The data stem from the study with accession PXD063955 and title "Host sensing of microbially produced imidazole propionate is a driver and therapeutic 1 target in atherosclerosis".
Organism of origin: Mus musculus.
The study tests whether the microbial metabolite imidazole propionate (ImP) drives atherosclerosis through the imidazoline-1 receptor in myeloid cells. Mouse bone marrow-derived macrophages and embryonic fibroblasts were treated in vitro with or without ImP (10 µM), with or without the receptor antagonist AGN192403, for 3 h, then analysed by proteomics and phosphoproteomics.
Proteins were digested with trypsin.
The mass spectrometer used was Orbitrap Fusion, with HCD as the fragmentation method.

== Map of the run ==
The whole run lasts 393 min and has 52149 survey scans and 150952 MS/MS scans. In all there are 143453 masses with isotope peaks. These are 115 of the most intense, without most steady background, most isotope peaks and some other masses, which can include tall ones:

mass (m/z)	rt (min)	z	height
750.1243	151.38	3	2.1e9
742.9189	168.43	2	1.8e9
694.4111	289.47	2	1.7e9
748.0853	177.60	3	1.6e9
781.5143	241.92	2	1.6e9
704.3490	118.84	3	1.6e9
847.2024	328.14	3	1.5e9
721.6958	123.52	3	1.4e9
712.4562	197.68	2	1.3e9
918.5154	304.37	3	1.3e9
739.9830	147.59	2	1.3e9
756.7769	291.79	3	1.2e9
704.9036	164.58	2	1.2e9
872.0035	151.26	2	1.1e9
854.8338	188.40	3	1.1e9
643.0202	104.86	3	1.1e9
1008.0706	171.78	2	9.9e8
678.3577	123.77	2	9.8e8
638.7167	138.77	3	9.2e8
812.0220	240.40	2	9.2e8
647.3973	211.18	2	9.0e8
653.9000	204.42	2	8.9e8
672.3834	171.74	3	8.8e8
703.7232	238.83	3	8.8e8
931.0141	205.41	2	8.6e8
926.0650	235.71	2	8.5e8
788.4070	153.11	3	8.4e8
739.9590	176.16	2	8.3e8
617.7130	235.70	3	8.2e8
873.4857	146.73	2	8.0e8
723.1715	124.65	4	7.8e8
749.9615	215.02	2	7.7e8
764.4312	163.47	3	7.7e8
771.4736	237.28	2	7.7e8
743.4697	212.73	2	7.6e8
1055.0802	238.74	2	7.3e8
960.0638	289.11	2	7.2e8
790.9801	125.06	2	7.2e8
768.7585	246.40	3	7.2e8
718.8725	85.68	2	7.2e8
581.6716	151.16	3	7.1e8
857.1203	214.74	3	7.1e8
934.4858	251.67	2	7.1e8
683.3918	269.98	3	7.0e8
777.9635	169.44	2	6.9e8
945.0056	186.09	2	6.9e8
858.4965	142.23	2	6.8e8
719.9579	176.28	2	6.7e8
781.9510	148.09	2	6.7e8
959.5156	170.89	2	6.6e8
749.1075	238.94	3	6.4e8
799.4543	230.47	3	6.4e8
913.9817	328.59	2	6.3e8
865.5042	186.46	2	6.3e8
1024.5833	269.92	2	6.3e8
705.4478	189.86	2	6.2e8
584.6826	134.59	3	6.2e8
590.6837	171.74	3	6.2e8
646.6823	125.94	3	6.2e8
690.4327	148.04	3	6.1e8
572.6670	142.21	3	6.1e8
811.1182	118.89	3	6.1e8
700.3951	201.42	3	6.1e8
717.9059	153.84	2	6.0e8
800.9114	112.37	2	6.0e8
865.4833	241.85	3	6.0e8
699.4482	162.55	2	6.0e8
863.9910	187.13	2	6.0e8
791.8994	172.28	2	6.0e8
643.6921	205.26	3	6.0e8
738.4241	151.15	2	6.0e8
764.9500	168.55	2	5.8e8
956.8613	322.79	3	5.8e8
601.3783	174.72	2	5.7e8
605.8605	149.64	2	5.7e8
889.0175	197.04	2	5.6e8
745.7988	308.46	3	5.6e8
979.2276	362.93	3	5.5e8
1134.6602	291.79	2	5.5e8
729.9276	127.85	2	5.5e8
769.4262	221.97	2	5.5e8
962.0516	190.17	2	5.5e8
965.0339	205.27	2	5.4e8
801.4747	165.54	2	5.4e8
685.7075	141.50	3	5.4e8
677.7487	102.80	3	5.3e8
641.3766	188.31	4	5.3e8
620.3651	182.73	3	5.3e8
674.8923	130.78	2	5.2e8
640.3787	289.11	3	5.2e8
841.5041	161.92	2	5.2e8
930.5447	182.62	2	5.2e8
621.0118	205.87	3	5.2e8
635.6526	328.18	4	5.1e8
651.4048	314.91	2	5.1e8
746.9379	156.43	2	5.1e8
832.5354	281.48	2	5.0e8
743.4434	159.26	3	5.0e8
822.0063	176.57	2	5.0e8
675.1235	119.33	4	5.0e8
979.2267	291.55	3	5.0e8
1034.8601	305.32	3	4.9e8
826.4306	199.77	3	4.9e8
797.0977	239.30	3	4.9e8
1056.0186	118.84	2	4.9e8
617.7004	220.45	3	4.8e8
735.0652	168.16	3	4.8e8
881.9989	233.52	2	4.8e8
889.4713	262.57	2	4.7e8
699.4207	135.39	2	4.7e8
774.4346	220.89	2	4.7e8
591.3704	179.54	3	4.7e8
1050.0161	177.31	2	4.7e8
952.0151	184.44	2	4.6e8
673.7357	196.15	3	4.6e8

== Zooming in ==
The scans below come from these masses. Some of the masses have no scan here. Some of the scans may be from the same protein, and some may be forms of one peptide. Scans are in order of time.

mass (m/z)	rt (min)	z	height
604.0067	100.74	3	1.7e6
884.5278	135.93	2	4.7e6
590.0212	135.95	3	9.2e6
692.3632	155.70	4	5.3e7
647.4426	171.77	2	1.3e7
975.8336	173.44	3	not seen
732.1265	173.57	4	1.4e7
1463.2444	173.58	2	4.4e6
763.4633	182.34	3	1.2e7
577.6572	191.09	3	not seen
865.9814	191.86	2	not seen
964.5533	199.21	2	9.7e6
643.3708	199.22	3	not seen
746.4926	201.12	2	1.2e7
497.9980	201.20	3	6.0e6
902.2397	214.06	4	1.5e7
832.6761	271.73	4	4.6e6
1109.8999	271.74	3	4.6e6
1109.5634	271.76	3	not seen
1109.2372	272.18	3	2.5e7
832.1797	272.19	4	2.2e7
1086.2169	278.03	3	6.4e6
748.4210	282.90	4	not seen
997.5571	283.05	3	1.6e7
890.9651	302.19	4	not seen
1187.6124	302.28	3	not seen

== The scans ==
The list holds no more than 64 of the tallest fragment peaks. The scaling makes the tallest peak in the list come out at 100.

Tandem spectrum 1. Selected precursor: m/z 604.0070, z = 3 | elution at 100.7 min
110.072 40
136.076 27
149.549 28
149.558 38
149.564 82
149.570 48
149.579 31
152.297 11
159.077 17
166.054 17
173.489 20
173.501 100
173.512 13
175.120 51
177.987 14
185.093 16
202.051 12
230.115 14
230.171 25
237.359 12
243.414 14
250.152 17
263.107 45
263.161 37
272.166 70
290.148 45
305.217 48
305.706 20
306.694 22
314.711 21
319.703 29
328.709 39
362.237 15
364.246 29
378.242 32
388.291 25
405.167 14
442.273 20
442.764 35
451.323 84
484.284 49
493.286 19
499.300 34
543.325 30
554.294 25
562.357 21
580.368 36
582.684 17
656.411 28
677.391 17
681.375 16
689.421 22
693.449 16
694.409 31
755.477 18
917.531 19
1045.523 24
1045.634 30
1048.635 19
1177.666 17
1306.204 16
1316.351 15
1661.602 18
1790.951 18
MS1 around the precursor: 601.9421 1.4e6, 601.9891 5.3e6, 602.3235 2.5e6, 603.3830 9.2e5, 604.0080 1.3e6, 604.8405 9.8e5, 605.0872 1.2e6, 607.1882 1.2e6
ID: (tmtpro)-HTLVETMNEK(tmtpro)
Probability: 99%
Other candidates: -
Annotation: 110.072 is imm(H), 263.161 is b2-H2O^2, 272.166 is b2^2, 305.217 is cleaved tag, 319.703 is b3-H2O^2, 328.709 is b3^2, 378.242 is b4^2, 442.273 is b1, 442.764 is b5^2, 451.323 is y1, 484.284 is b6-H2O^2, 493.286 is b6^2, 543.325 is b2, 562.357 is y2-H2O, 580.368 is y2, 656.411 is b3, 677.391 is y3-NH3, 694.409 is y3, 755.477 is b4

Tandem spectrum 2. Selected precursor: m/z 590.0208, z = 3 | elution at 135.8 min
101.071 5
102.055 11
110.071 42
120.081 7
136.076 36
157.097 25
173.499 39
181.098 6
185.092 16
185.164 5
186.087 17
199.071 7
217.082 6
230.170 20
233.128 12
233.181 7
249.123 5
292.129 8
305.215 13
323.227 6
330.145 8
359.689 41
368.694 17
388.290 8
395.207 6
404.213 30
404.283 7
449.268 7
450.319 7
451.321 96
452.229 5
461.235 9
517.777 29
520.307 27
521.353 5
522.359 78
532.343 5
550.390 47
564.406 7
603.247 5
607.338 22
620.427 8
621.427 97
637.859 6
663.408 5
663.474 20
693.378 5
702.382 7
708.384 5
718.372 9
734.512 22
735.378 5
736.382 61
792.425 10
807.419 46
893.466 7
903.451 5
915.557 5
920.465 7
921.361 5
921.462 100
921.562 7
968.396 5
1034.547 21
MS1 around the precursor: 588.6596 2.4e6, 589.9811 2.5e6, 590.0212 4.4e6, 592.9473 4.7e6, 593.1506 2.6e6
ID: (tmtpro)-SGASEANLIVAK(tmtpro)
Probability: 99%
Other candidates: -
Annotation: 102.055 is imm(E), 186.087 is int AN, 199.071 is int SE-H2O, 217.082 is int SE, 305.215 is cleaved tag, 449.268 is b2, 451.321 is y1, 520.307 is b3, 522.359 is y2, 607.338 is b4, 621.427 is y3, 708.384 is a5, 718.372 is b5-H2O, 734.512 is y4, 736.382 is b5, 807.419 is b6, 893.466 is a7, 903.451 is b7-H2O, 921.462 is b7, 1034.547 is b8

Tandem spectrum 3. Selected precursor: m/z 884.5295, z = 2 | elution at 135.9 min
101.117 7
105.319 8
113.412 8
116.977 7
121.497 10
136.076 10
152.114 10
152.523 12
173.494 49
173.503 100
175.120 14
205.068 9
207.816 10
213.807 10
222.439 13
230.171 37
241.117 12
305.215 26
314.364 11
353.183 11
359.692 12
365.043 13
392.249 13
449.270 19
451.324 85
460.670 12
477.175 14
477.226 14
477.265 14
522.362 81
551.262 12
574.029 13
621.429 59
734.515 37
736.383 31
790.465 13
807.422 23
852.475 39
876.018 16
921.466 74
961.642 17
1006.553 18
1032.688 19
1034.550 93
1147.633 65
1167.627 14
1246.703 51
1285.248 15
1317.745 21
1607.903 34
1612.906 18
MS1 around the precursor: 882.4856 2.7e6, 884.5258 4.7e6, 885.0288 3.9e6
The same neutral mass as scan 2, at another charge and at about the same time. Recurring here: that scan's b5, b6, b7, b8, y1, y2, y3 and y4.
ID: (tmtpro)-SGASEANLIVAK(tmtpro)
Probability: 99%
Other candidates: -
Annotation: 305.215 is cleaved tag, 392.249 is b1, 449.270 is b2, 451.324 is y1, 522.362 is y2, 621.429 is y3, 734.515 is y4, 736.383 is b5, 807.422 is b6, 876.018 is precursor-NH3^2, 921.466 is b7, 961.642 is y6, 1006.553 is a8, 1032.688 is y7, 1034.550 is b8, 1147.633 is b9, 1246.703 is b10, 1317.745 is b11

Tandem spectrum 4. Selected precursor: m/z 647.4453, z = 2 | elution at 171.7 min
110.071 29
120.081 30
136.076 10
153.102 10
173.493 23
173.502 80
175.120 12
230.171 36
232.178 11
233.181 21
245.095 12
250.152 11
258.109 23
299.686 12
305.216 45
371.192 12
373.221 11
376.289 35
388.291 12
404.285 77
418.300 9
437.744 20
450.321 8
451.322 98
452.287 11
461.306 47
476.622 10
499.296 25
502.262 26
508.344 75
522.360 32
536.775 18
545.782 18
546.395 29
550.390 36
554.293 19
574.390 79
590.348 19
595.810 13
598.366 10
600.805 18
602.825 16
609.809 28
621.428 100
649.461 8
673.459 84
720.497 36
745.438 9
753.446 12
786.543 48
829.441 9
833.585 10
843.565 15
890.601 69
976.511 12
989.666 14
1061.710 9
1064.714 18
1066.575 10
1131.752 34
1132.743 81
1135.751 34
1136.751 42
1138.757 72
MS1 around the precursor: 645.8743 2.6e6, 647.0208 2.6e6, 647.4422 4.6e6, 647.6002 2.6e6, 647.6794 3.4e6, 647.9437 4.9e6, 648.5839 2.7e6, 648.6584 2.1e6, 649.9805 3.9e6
ID: (tmtpro)-VGLVIGK(tmtpro)
Probability: 99%
Other candidates: -
Annotation: 305.216 is cleaved tag, 376.289 is a1, 404.285 is b1, 451.322 is y1, 461.306 is b2, 508.344 is y2, 546.395 is a3, 574.390 is b3, 621.428 is y3, 673.459 is b4, 720.497 is y4, 786.543 is b5, 833.585 is y5, 843.565 is b6, 890.601 is y6

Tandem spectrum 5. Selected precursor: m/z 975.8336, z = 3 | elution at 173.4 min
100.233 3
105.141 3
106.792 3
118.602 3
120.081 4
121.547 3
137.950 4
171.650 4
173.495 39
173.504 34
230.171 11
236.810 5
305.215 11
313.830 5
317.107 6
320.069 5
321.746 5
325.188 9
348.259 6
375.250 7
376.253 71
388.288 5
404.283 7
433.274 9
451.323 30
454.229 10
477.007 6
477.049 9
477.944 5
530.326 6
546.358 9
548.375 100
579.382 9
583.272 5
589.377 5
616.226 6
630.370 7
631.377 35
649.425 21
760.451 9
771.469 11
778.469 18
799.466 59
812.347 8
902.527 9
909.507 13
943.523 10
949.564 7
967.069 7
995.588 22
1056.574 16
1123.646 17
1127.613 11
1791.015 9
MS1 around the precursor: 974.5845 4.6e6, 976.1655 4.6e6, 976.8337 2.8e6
ID: (tmtpro)-APGTPAPVQEENDSTAFMETPK(tmtpro)
Probability: 99%
Other candidates: -
Annotation: 120.081 is imm(F), 305.215 is cleaved tag, 325.188 is int PVQ, 348.259 is a1, 376.253 is b1, 451.323 is y1, 454.229 is int PVQE, 530.326 is b3, 548.375 is y2, 583.272 is int PVQEE, 631.377 is b4, 649.425 is y3, 760.451 is y4-H2O, 771.469 is a6, 778.469 is y4, 799.466 is b6, 909.507 is y5, 995.588 is b8, 1056.574 is y6, 1123.646 is b9, 1127.613 is y7

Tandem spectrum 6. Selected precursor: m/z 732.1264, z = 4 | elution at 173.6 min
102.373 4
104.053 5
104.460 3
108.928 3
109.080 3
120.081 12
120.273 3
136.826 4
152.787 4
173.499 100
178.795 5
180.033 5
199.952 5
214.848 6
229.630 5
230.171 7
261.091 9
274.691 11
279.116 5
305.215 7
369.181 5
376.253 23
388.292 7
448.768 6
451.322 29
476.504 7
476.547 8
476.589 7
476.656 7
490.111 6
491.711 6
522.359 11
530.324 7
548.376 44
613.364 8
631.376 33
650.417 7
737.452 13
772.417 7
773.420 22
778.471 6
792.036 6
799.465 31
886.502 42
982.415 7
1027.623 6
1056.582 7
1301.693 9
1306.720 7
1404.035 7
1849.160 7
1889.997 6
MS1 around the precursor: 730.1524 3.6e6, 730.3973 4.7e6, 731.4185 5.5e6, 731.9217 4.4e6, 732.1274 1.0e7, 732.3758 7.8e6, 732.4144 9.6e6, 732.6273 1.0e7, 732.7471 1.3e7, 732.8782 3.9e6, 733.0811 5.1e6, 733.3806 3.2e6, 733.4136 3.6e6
The same neutral mass as scan 5, at another charge and at about the same time. Shared peaks include scan 5's b1, b3, b4, b6, y1, y2, y4 and y6.
ID: (tmtpro)-APGTPAPVQEENDSTAFMETPK(tmtpro)
Probability: 90%
Other candidates: -
Annotation: 104.053 is imm(M), 120.081 is imm(F), 274.691 is y2^2, 305.215 is cleaved tag, 376.253 is b1, 451.322 is y1, 530.324 is b3, 548.376 is y2, 613.364 is b4-H2O, 631.376 is b4, 778.471 is y4, 799.465 is b6, 1056.582 is y6

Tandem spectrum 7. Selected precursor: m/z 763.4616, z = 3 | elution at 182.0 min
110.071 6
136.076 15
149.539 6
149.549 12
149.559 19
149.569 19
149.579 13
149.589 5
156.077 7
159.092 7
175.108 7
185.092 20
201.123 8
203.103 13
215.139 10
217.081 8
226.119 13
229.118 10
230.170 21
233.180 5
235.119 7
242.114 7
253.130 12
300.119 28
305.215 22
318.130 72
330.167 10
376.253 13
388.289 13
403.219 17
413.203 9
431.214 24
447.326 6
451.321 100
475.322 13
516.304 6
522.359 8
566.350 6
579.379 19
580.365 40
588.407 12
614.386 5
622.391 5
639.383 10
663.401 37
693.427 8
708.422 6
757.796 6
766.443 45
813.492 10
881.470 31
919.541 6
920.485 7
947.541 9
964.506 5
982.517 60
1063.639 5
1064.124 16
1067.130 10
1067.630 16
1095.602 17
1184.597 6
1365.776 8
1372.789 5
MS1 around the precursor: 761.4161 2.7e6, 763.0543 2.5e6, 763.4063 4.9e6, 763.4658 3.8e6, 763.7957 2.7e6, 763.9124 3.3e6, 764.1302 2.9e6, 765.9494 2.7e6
ID: (tmtpro)-AVITEEFK(tmtpro)VPDK(tmtpro)
Probability: 99%
Other candidates: -
Annotation: 305.215 is cleaved tag, 376.253 is b1, 447.326 is a2, 451.321 is y1, 475.322 is b2, 566.350 is y2, 588.407 is b3, 663.401 is y3, 757.796 is precursor-NH3^3, 813.492 is b9^2, 919.541 is b11^2, 947.541 is b6

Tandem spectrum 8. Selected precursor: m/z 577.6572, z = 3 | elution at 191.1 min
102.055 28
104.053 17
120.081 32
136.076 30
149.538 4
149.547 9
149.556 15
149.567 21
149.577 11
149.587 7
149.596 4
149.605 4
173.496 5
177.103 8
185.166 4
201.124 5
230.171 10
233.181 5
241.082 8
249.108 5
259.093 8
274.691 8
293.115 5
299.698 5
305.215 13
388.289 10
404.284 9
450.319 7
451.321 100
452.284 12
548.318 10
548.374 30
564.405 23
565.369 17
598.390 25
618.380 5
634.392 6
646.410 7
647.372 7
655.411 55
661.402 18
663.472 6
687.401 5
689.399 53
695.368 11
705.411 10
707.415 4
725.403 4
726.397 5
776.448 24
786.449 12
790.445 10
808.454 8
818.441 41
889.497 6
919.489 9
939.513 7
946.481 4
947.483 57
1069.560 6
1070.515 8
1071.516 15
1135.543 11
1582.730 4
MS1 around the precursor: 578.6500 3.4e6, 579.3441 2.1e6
ID: (tmtpro)-FLC(cam)ETDIPK(tmtpro)
Probability: 90%
Other candidates: -
Annotation: 102.055 is imm(E), 120.081 is imm(F), 274.691 is y2^2, 305.215 is cleaved tag, 451.321 is y1, 452.284 is b1, 548.374 is y2, 565.369 is b2, 725.403 is b3, 1070.515 is b6

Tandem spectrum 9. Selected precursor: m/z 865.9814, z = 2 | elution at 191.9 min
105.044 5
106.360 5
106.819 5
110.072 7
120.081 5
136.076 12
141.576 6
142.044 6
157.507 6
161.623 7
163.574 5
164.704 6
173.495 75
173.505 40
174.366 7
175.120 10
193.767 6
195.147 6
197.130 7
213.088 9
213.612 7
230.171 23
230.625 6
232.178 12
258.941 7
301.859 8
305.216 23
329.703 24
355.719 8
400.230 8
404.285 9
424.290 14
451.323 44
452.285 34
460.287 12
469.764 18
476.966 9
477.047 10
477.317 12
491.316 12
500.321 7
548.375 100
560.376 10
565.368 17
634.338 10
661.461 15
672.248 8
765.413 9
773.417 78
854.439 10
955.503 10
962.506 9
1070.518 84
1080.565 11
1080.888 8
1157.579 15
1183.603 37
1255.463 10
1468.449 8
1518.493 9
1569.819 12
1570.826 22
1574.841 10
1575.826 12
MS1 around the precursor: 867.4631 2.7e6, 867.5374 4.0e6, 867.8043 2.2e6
The same neutral mass as scan 8, at another charge. Shared peaks include scan 8's b1, b2, b6, y1 and y2.
ID: (tmtpro)-FLC(cam)ETDIPK(tmtpro)
Probability: 90%
Other candidates: -
Annotation: 120.081 is imm(F), 305.216 is cleaved tag, 424.290 is a1, 451.323 is y1, 452.285 is b1, 548.375 is y2, 565.368 is b2, 661.461 is y3, 854.439 is b4, 955.503 is b5, 1070.518 is b6, 1183.603 is b7

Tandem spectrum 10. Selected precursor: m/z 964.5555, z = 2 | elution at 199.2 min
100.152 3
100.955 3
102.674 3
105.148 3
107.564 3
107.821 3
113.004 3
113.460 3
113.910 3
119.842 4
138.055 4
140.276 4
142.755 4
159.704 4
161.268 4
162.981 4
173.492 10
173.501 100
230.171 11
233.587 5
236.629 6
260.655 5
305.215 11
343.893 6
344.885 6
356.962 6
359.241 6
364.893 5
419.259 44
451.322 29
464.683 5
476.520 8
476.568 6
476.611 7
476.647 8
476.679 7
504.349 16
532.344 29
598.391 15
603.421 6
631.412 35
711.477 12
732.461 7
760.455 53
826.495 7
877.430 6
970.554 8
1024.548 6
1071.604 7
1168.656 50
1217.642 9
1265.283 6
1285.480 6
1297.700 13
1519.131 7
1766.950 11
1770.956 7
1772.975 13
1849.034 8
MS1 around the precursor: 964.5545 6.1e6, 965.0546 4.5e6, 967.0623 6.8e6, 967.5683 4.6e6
ID: (tmtpro)-NIVEPTSGDLFK(tmtpro)
Probability: 99%
Other candidates: -
Annotation: 305.215 is cleaved tag, 419.259 is b1, 451.322 is y1, 504.349 is a2, 532.344 is b2, 598.391 is y2, 603.421 is a3, 631.412 is b3, 711.477 is y3, 732.461 is a4, 760.455 is b4, 826.495 is y4, 970.554 is y6, 1071.604 is y7, 1168.656 is y8, 1217.642 is b9, 1297.700 is y9

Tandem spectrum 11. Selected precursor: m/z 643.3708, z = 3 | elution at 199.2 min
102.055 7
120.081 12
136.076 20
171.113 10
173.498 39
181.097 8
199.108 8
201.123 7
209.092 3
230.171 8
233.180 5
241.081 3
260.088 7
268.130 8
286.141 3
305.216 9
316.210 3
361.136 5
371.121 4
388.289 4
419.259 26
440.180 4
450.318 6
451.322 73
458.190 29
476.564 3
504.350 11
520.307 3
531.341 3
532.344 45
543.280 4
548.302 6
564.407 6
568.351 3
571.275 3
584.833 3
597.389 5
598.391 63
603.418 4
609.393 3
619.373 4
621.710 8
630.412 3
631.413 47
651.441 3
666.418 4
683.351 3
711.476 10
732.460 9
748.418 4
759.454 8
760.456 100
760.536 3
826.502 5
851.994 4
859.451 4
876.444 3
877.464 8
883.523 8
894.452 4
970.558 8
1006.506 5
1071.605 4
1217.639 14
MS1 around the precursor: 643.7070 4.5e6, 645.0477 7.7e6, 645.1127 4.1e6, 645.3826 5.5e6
Same neutral mass as scan 10, in a different charge state and at about the same time. Recurring here: scan 10's b4, b9, y1, y2, y3, y4, y6 and y7.
ID: (tmtpro)-NIVEPTSGDLFK(tmtpro)
Probability: 99%
Other candidates: -
Annotation: 102.055 is imm(E), 120.081 is imm(F), 171.113 is int PT-CO, 181.097 is int PT-H2O, 199.108 is int PT, 260.088 is int SGD, 268.130 is int PTS-H2O, 286.141 is int PTS, 305.216 is cleaved tag, 361.136 is int TSGD, 419.259 is b1, 451.322 is y1, 458.190 is int PTSGD, 504.350 is a2, 532.344 is b2, 571.275 is int PTSGDL, 584.833 is y8^2, 598.391 is y2, 603.418 is a3, 631.413 is b3, 711.476 is y3, 732.460 is a4, 760.456 is b4, 826.502 is y4, 883.523 is y5, 970.558 is y6, 1071.605 is y7, 1217.639 is b9

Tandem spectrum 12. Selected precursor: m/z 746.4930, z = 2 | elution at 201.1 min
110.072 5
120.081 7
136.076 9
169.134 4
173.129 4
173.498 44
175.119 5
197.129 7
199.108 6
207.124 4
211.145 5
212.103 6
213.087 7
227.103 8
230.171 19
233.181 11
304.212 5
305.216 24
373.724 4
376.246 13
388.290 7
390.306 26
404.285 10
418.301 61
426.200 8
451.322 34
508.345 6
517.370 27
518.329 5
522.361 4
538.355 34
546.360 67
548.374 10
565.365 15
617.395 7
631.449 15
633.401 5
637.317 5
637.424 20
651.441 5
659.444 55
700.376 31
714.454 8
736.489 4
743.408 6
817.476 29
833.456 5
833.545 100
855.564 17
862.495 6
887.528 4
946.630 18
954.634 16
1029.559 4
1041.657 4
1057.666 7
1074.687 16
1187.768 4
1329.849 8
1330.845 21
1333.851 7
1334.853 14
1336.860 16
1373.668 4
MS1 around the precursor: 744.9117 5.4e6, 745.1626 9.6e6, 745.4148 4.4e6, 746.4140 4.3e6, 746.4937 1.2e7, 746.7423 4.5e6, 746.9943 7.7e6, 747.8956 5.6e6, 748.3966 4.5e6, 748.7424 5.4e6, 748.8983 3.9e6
ID: (tmtpro)-IQLPVVSK(tmtpro)
Probability: 99%
Other candidates: -
Annotation: 169.134 is int PV-CO, 197.129 is int PV, 211.145 is int LP, 305.216 is cleaved tag, 390.306 is a1, 418.301 is b1, 451.322 is y1, 538.355 is y2, 546.360 is b2, 631.449 is a3, 637.424 is y3, 659.444 is b3, 736.489 is y4, 833.545 is y5, 855.564 is b5, 946.630 is y6, 954.634 is b6, 1057.666 is y7-NH3, 1074.687 is y7

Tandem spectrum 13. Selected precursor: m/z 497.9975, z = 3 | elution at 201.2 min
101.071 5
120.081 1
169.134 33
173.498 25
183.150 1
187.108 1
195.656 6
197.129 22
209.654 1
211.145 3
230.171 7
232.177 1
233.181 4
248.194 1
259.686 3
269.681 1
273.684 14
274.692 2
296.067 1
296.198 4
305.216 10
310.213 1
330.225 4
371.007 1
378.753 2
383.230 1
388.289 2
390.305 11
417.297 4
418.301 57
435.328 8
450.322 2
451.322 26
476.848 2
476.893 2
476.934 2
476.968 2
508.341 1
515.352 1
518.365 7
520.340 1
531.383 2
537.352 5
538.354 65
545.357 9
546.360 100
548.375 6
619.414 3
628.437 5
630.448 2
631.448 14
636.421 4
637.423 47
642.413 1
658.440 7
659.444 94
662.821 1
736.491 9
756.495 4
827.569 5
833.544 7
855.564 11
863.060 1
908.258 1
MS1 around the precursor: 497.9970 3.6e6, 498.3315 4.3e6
Same neutral mass as scan 12, at another charge and at about the same time. Shared peaks include scan 12's b2, b3, b5, y1, y2, y3, y4 and y5.
ID: (tmtpro)-IQLPVVSK(tmtpro)
Probability: 99%
Other candidates: -
Annotation: 101.071 is imm(Q), 169.134 is int PV-CO, 183.150 is int LP-CO, 187.108 is int VS, 197.129 is int PV, 211.145 is int LP, 269.681 is y2^2, 296.198 is int PVV, 305.216 is cleaved tag, 310.213 is y3-H2O^2, 383.230 is int PVVS, 390.305 is a1, 418.301 is b1, 451.322 is y1, 518.365 is a2, 520.340 is y2-H2O, 538.354 is y2, 546.360 is b2, 619.414 is y3-H2O, 631.448 is a3, 637.423 is y3, 642.413 is b3-NH3, 659.444 is b3, 736.491 is y4, 756.495 is b4, 827.569 is a5, 833.544 is y5, 855.564 is b5

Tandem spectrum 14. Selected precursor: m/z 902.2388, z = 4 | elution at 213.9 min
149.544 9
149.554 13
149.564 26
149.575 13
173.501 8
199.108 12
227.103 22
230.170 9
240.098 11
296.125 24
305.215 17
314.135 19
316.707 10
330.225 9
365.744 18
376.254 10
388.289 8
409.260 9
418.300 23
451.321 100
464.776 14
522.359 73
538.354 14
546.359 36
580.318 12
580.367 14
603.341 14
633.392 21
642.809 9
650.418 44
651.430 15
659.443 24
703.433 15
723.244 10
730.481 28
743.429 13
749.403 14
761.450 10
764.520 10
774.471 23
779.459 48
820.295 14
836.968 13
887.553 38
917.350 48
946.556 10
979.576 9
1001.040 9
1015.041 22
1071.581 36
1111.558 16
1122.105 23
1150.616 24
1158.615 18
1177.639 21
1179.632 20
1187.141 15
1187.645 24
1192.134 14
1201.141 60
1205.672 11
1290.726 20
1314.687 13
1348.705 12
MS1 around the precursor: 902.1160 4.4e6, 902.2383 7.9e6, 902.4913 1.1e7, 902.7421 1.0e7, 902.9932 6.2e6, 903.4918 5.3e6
ID: (tmtpro)-IQIASESSGIPERPC(cam)VLTGTPESIEQAK(tmtpro)
Probability: 99%
Other candidates: -
Annotation: 199.108 is int TP, 227.103 is int PE, 296.125 is int PES-H2O, 305.215 is cleaved tag, 314.135 is int PES, 418.300 is b1, 451.321 is y1, 522.359 is y2, 546.359 is b2, 603.341 is y8^2, 633.392 is y3-NH3, 650.418 is y3, 659.443 is b3, 730.481 is b4, 761.450 is y4-H2O, 779.459 is y4, 836.968 is b13^2, 946.556 is b6, 979.576 is y6, 1015.041 is b16^2, 1071.581 is b17^2, 1122.105 is b18^2, 1150.616 is b19^2, 1158.615 is y18^2, 1177.639 is b9, 1192.134 is b20-H2O^2, 1201.141 is b20^2, 1205.672 is y8, 1290.726 is b10, 1348.705 is b23-H2O^2

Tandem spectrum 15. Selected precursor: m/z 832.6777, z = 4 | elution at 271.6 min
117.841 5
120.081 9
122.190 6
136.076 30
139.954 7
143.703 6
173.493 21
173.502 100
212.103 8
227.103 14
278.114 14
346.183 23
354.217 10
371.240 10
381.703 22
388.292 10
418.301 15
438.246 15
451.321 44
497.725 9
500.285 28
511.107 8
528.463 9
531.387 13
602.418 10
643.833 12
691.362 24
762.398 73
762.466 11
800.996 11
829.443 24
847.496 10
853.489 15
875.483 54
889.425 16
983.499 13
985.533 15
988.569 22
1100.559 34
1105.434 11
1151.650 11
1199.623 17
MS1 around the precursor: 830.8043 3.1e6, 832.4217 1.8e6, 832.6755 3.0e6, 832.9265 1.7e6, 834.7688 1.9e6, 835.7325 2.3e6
ID: (tmtpro)-EQEAILYNFSSTNPTQVN(deam)GVTIDEPVR via the M+1 peak
Probability: 90%
Other candidates: -
Annotation: 120.081 is imm(F), 136.076 is imm(Y), 212.103 is int NP, 227.103 is int EP, 278.114 is int YN, 354.217 is y3-NH3, 371.240 is y3, 500.285 is y4, 691.362 is b3, 762.398 is b4, 829.443 is y7, 875.483 is b5, 985.533 is y9, 988.569 is b6, 1100.559 is y10, 1199.623 is y11

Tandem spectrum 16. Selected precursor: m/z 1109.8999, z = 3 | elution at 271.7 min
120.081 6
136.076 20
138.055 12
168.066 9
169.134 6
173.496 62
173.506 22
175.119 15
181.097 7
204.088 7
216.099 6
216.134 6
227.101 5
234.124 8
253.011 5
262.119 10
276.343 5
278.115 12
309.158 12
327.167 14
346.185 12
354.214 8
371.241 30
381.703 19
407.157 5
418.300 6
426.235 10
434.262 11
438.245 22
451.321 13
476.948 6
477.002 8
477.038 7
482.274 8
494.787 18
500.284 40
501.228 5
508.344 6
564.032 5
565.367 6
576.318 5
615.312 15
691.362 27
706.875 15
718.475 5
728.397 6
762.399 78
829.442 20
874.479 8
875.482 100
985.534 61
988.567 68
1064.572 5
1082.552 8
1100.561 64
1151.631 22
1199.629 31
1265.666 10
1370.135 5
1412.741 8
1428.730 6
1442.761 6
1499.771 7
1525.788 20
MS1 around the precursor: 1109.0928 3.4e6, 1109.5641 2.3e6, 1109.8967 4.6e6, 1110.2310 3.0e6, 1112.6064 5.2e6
ID: (tmtpro)-EQEAILYNFSSTNPTQVN(deam)GVTIDEPVR via the M+1 peak
Probability: 90%
Other candidates: -
Annotation: 120.081 is imm(F), 136.076 is imm(Y), 175.119 is y1, 216.099 is int TN, 227.101 is int EP, 234.124 is int NF-CO, 262.119 is int NF, 278.115 is int YN, 309.158 is int PTQ-H2O, 327.167 is int PTQ, 354.214 is y3-NH3, 371.241 is y3, 426.235 is int PTQV, 434.262 is b1, 482.274 is y4-H2O, 500.284 is y4, 615.312 is y5, 691.362 is b3, 728.397 is y6, 762.399 is b4, 829.442 is y7, 875.482 is b5, 985.534 is y9, 988.567 is b6, 1082.552 is y10-H2O, 1100.561 is y10, 1151.631 is b7, 1199.629 is y11, 1265.666 is b8, 1412.741 is b9, 1428.730 is y13, 1499.771 is b10, 1525.788 is y14

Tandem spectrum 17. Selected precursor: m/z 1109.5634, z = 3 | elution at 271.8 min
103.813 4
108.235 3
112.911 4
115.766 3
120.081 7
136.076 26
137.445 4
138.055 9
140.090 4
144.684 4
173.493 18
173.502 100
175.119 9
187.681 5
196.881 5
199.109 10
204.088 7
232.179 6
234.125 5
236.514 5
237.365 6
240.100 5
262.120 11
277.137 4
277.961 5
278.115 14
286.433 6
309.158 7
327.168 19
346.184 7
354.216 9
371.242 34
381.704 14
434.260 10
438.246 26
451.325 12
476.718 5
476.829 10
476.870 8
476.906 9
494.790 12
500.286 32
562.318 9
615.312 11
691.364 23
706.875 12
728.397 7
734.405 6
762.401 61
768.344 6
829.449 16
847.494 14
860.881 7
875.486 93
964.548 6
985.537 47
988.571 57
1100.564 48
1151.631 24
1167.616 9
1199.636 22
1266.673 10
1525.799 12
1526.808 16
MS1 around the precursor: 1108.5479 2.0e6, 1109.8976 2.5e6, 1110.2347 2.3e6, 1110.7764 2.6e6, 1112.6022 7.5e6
ID: (tmtpro)-EQEAILYNFSSTNPTQVN(deam)GVTIDEPVR
Probability: 99%
Other candidates: -
Annotation: 120.081 is imm(F), 136.076 is imm(Y), 175.119 is y1, 199.109 is int PT, 234.125 is int NF-CO, 262.120 is int NF, 278.115 is int YN, 309.158 is int PTQ-H2O, 327.168 is int PTQ, 354.216 is y3-NH3, 371.242 is y3, 434.260 is b1, 500.286 is y4, 562.318 is b2, 615.312 is y5, 691.364 is b3, 728.397 is y6, 734.405 is a4, 762.401 is b4, 829.449 is y7, 847.494 is a5, 875.486 is b5, 985.537 is y9, 988.571 is b6, 1100.564 is y10, 1151.631 is b7, 1199.636 is y11, 1525.799 is y14, 1526.808 is y14+i

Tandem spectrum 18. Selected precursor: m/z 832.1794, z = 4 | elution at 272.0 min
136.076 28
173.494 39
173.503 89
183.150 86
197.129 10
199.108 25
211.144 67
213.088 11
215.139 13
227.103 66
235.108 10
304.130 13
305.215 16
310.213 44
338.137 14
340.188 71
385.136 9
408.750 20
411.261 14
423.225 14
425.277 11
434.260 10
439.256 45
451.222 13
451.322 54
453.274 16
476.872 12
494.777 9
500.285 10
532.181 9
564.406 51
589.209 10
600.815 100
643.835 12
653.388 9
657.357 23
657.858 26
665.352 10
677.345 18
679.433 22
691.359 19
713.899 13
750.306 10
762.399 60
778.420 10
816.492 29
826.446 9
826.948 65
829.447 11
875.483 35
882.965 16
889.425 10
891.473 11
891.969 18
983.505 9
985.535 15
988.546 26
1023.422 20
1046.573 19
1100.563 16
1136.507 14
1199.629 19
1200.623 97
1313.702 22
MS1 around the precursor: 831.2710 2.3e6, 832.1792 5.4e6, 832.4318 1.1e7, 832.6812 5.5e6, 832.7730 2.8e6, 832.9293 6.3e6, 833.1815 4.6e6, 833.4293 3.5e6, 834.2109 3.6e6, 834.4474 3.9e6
Relative to scan 17, the neutral mass is about 0.98 Da lighter. Recurring here: that scan's b1, b3, b4, b5, y4, y7 and y9.
ID: (tmtpro)-EQEAILYNFSSTNPTQVNGVTIDEPVR
Probability: 90%
Other candidates: -
Annotation: 136.076 is imm(Y), 305.215 is cleaved tag, 434.260 is b1, 500.285 is y4, 691.359 is b3, 762.399 is b4, 829.447 is y7, 875.483 is b5, 985.535 is y9

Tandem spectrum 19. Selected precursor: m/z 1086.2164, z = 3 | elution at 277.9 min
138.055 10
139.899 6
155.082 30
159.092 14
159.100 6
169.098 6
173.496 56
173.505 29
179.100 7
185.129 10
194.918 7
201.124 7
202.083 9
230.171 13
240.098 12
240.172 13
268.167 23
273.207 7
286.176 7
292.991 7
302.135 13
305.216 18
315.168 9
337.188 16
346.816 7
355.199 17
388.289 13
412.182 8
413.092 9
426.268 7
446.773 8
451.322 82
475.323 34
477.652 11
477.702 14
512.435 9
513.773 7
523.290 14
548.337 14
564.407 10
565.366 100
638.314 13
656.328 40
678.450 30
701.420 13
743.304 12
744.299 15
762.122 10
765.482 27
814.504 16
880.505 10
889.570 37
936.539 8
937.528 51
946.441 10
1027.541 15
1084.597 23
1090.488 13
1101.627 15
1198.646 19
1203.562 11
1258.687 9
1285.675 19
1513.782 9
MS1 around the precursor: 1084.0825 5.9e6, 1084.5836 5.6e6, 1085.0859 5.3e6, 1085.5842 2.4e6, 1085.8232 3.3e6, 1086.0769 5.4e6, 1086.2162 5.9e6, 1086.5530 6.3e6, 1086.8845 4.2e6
ID: LATAAEQTC(cam)SGLPGLSSVDISNFGDSINK(tmtpro)
Probability: 99%
Other candidates: -
Annotation: 155.082 is int PG, 185.129 is b2, 201.124 is int LS, 202.083 is int SN, 268.167 is b3-H2O, 286.176 is b3, 302.135 is int SVD, 305.216 is cleaved tag, 315.168 is int ISN, 355.199 is int SGLP, 451.322 is y1, 548.337 is y2-NH3, 565.366 is y2, 678.450 is y3, 765.482 is y4, 880.505 is y5, 937.528 is y6, 946.441 is b9, 1027.541 is y17^2, 1084.597 is y7, 1090.488 is b11, 1198.646 is y8, 1203.562 is b12, 1285.675 is y9, 1513.782 is y11

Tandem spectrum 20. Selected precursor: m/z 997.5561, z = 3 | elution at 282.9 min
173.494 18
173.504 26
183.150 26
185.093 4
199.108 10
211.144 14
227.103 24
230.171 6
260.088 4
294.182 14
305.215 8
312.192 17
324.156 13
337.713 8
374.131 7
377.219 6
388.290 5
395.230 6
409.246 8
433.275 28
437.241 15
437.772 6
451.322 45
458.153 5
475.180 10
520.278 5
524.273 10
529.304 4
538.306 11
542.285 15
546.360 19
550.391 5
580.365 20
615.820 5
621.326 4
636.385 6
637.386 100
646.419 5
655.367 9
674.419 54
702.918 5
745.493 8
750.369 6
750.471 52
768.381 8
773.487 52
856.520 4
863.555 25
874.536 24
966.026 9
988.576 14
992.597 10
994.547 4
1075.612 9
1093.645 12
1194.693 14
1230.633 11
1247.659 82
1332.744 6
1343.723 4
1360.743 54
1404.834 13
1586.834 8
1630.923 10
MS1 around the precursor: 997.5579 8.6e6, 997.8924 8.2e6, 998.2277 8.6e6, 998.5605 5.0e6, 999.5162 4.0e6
ID: (tmtpro)-QLQVTNSGDIPEPITTEILGEK(tmtpro)
Probability: 99%
Other candidates: -
Annotation: 183.150 is int IP-CO, 199.108 is int PE-CO, 211.144 is int IP, 227.103 is int PE, 260.088 is int SGD, 294.182 is int PIT-H2O, 305.215 is cleaved tag, 312.192 is int PIT, 324.156 is int PEP, 374.131 is int NSGD, 433.275 is b1, 437.241 is int IPEP, 451.322 is y1, 542.285 is int PITTE, 546.360 is b2, 580.365 is y2, 637.386 is y3, 646.419 is a3, 655.367 is int PITTEI, 674.419 is b3, 702.918 is y10^2, 745.493 is a4, 750.471 is y4, 773.487 is b4, 856.520 is b5-H2O, 863.555 is y5, 874.536 is b5, 988.576 is b6, 992.597 is y6, 1075.612 is b7, 1093.645 is y7, 1194.693 is y8, 1230.633 is b9-NH3, 1247.659 is b9, 1332.744 is a10, 1343.723 is b10-NH3, 1360.743 is b10, 1404.834 is y10, 1586.834 is b12, 1630.923 is y12

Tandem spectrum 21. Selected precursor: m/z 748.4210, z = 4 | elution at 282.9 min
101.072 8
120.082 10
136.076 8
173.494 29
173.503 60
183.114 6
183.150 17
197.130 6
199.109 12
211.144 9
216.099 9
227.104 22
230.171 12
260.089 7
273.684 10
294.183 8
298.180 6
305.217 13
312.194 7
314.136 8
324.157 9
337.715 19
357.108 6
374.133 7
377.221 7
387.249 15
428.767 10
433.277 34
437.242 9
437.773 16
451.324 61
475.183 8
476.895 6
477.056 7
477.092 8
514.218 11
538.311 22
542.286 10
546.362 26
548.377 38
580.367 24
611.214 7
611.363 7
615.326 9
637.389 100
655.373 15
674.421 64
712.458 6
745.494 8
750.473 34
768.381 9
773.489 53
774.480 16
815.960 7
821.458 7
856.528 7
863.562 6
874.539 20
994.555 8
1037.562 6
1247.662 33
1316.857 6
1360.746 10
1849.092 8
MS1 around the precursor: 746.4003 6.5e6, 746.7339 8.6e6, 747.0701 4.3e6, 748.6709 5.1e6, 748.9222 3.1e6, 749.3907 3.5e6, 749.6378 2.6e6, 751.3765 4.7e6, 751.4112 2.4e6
The same neutral mass as scan 20, at another charge and at about the same time. Shared peaks include scan 20's b5, b9, b10, y1, y2, y3, y4 and y5.
ID: (tmtpro)-QLQVTNSGDIPEPITTEILGEK(tmtpro)
Probability: 99%
Other candidates: -
Annotation: 101.072 is imm(Q), 183.150 is int IP-CO, 199.109 is int PE-CO, 211.144 is int IP, 216.099 is int TN, 227.104 is int PE, 260.089 is int SGD, 294.183 is int PIT-H2O, 305.217 is cleaved tag, 312.194 is int PIT, 324.157 is int PEP, 374.133 is int NSGD, 433.277 is b1, 437.242 is int IPEP, 451.324 is y1, 542.286 is int PITTE, 546.362 is b2, 580.367 is y2, 637.389 is y3, 655.373 is int PITTEI, 674.421 is b3, 745.494 is a4, 750.473 is y4, 773.489 is b4, 856.528 is b5-H2O, 863.562 is y5, 874.539 is b5, 1247.662 is b9, 1360.746 is b10

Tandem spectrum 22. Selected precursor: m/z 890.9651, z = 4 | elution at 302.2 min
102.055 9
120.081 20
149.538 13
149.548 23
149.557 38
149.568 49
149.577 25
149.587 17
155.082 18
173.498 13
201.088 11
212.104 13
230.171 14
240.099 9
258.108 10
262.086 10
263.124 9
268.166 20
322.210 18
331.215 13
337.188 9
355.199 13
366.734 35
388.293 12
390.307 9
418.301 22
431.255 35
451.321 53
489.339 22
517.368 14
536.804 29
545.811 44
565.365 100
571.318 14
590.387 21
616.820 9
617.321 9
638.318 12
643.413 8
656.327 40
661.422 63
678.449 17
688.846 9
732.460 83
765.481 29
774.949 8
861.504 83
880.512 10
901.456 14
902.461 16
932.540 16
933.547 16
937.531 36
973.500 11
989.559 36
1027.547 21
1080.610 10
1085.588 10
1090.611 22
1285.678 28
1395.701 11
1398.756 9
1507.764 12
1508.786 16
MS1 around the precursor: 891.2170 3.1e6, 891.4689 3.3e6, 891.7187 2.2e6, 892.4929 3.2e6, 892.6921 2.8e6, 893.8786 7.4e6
Against scan 19, this peptide measures about 304.20 Da heavier. Shared peaks include that scan's y1, y2, y3, y4, y5, y6, y9 and y17^2. Shifted by that mass: scan 19's b2 to 489.339, b3 to 590.387.
ID: (tmtpro)-LATAAEQTC(cam)SGLPGLSSVDISNFGDSINK(tmtpro)
Probability: 99%
Other candidates: -
Annotation: 102.055 is imm(E), 120.081 is imm(F), 155.082 is int PG, 201.088 is int AE, 240.099 is int EQ-H2O, 258.108 is int EQ, 262.086 is int TC(cam), 268.166 is int GLP, 331.215 is y3-NH3^2, 355.199 is int SGLP, 390.307 is a1, 418.301 is b1, 451.321 is y1, 489.339 is b2, 565.365 is y2, 590.387 is b3, 643.413 is b4-H2O, 661.422 is b4, 678.449 is y3, 732.460 is b5, 765.481 is y4, 861.504 is b6, 880.512 is y5, 937.531 is y6, 989.559 is b7, 1027.547 is y17^2, 1090.611 is b8, 1285.678 is y9, 1398.756 is y10

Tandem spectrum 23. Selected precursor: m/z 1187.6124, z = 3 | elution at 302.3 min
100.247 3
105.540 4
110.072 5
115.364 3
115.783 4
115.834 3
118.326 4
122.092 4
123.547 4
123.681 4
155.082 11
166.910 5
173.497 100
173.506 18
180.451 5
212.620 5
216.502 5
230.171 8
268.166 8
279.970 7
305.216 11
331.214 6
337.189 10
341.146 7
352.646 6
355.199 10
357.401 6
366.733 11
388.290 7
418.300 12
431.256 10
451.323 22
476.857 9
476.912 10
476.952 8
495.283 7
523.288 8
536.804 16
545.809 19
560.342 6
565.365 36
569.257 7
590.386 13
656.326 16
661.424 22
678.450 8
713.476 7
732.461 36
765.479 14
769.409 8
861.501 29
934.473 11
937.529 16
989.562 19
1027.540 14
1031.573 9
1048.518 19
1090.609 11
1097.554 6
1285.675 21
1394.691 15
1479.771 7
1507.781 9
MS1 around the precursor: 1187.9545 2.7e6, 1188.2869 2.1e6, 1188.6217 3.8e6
The same neutral mass as scan 22, at another charge and at about the same time. The peaks in common include scan 22's b8, y1, y2, y3, y4, y6, y9 and y17^2.
ID: (tmtpro)-LATAAEQTC(cam)SGLPGLSSVDISNFGDSINK(tmtpro)
Probability: 90%
Other candidates: -
Annotation: 268.166 is int GLP, 305.216 is cleaved tag, 331.214 is y3-NH3^2, 355.199 is int SGLP, 418.300 is b1, 451.323 is y1, 565.365 is y2, 590.386 is b3, 661.424 is b4, 678.450 is y3, 732.461 is b5, 765.479 is y4, 861.501 is b6, 937.529 is y6, 989.562 is b7, 1027.540 is y17^2, 1090.609 is b8, 1285.675 is y9, 1394.691 is b11, 1507.781 is b12

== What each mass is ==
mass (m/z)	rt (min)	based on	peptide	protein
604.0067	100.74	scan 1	(tmtpro)-HTLVETMNEK(tmtpro)	Mki67
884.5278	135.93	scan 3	(tmtpro)-SGASEANLIVAK(tmtpro)	Mki67
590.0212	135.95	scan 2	(tmtpro)-SGASEANLIVAK(tmtpro)	Mki67
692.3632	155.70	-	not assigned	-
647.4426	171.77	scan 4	(tmtpro)-VGLVIGK(tmtpro)	Fubp3
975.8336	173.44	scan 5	(tmtpro)-APGTPAPVQEENDSTAFMETPK(tmtpro)	Mki67
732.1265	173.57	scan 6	(tmtpro)-APGTPAPVQEENDSTAFMETPK(tmtpro)	Mki67
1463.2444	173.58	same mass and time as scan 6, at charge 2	(tmtpro)-APGTPAPVQEENDSTAFMETPK(tmtpro)	Mki67
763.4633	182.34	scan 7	(tmtpro)-AVITEEFK(tmtpro)VPDK(tmtpro)	Fubp3
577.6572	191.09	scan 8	(tmtpro)-FLC(cam)ETDIPK(tmtpro)	Mki67
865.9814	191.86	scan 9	(tmtpro)-FLC(cam)ETDIPK(tmtpro)	Mki67
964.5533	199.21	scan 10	(tmtpro)-NIVEPTSGDLFK(tmtpro)	Mki67
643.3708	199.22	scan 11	(tmtpro)-NIVEPTSGDLFK(tmtpro)	Mki67
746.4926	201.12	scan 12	(tmtpro)-IQLPVVSK(tmtpro)	Mki67
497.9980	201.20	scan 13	(tmtpro)-IQLPVVSK(tmtpro)	Mki67
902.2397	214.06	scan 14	(tmtpro)-IQIASESSGIPERPC(cam)VLTGTPESIEQAK(tmtpro)	Fubp3
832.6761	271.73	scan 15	(tmtpro)-EQEAILYNFSSTNPTQVN(deam)GVTIDEPVR via the M+1 peak	Mki67
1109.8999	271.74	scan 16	(tmtpro)-EQEAILYNFSSTNPTQVN(deam)GVTIDEPVR via the M+1 peak	Mki67
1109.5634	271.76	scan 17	(tmtpro)-EQEAILYNFSSTNPTQVN(deam)GVTIDEPVR	Mki67
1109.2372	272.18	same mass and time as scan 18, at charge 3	(tmtpro)-EQEAILYNFSSTNPTQVNGVTIDEPVR	Mki67
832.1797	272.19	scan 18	(tmtpro)-EQEAILYNFSSTNPTQVNGVTIDEPVR	Mki67
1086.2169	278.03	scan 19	LATAAEQTC(cam)SGLPGLSSVDISNFGDSINK(tmtpro)	Mki67
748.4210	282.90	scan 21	(tmtpro)-QLQVTNSGDIPEPITTEILGEK(tmtpro)	Mki67
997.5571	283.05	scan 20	(tmtpro)-QLQVTNSGDIPEPITTEILGEK(tmtpro)	Mki67
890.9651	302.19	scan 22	(tmtpro)-LATAAEQTC(cam)SGLPGLSSVDISNFGDSINK(tmtpro)	Mki67
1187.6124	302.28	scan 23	(tmtpro)-LATAAEQTC(cam)SGLPGLSSVDISNFGDSINK(tmtpro)	Mki67

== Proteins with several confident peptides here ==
- Scans 1, 2, 3, 5, 6, 8, 9, 10, 11, 12, 13, 15, 16, 17, 18, 19, 20, 21, 22 and 23: 9 peptides of Proliferation marker protein Ki-67 (Mki67, E9PVX6). These scans cover residues 39-46, 55-81, 187-198, 427-455, 547-555, 588-599, 727-748, 822-831 and 1156-1177 of its 3177 residues.
- Scans 4, 7 and 14: 3 peptides of Far upstream element (FUSE) binding protein 3 (Fubp3, Q3TIX6). These scans cover residues 76-87, 111-138 and 174-180 of its 575 residues.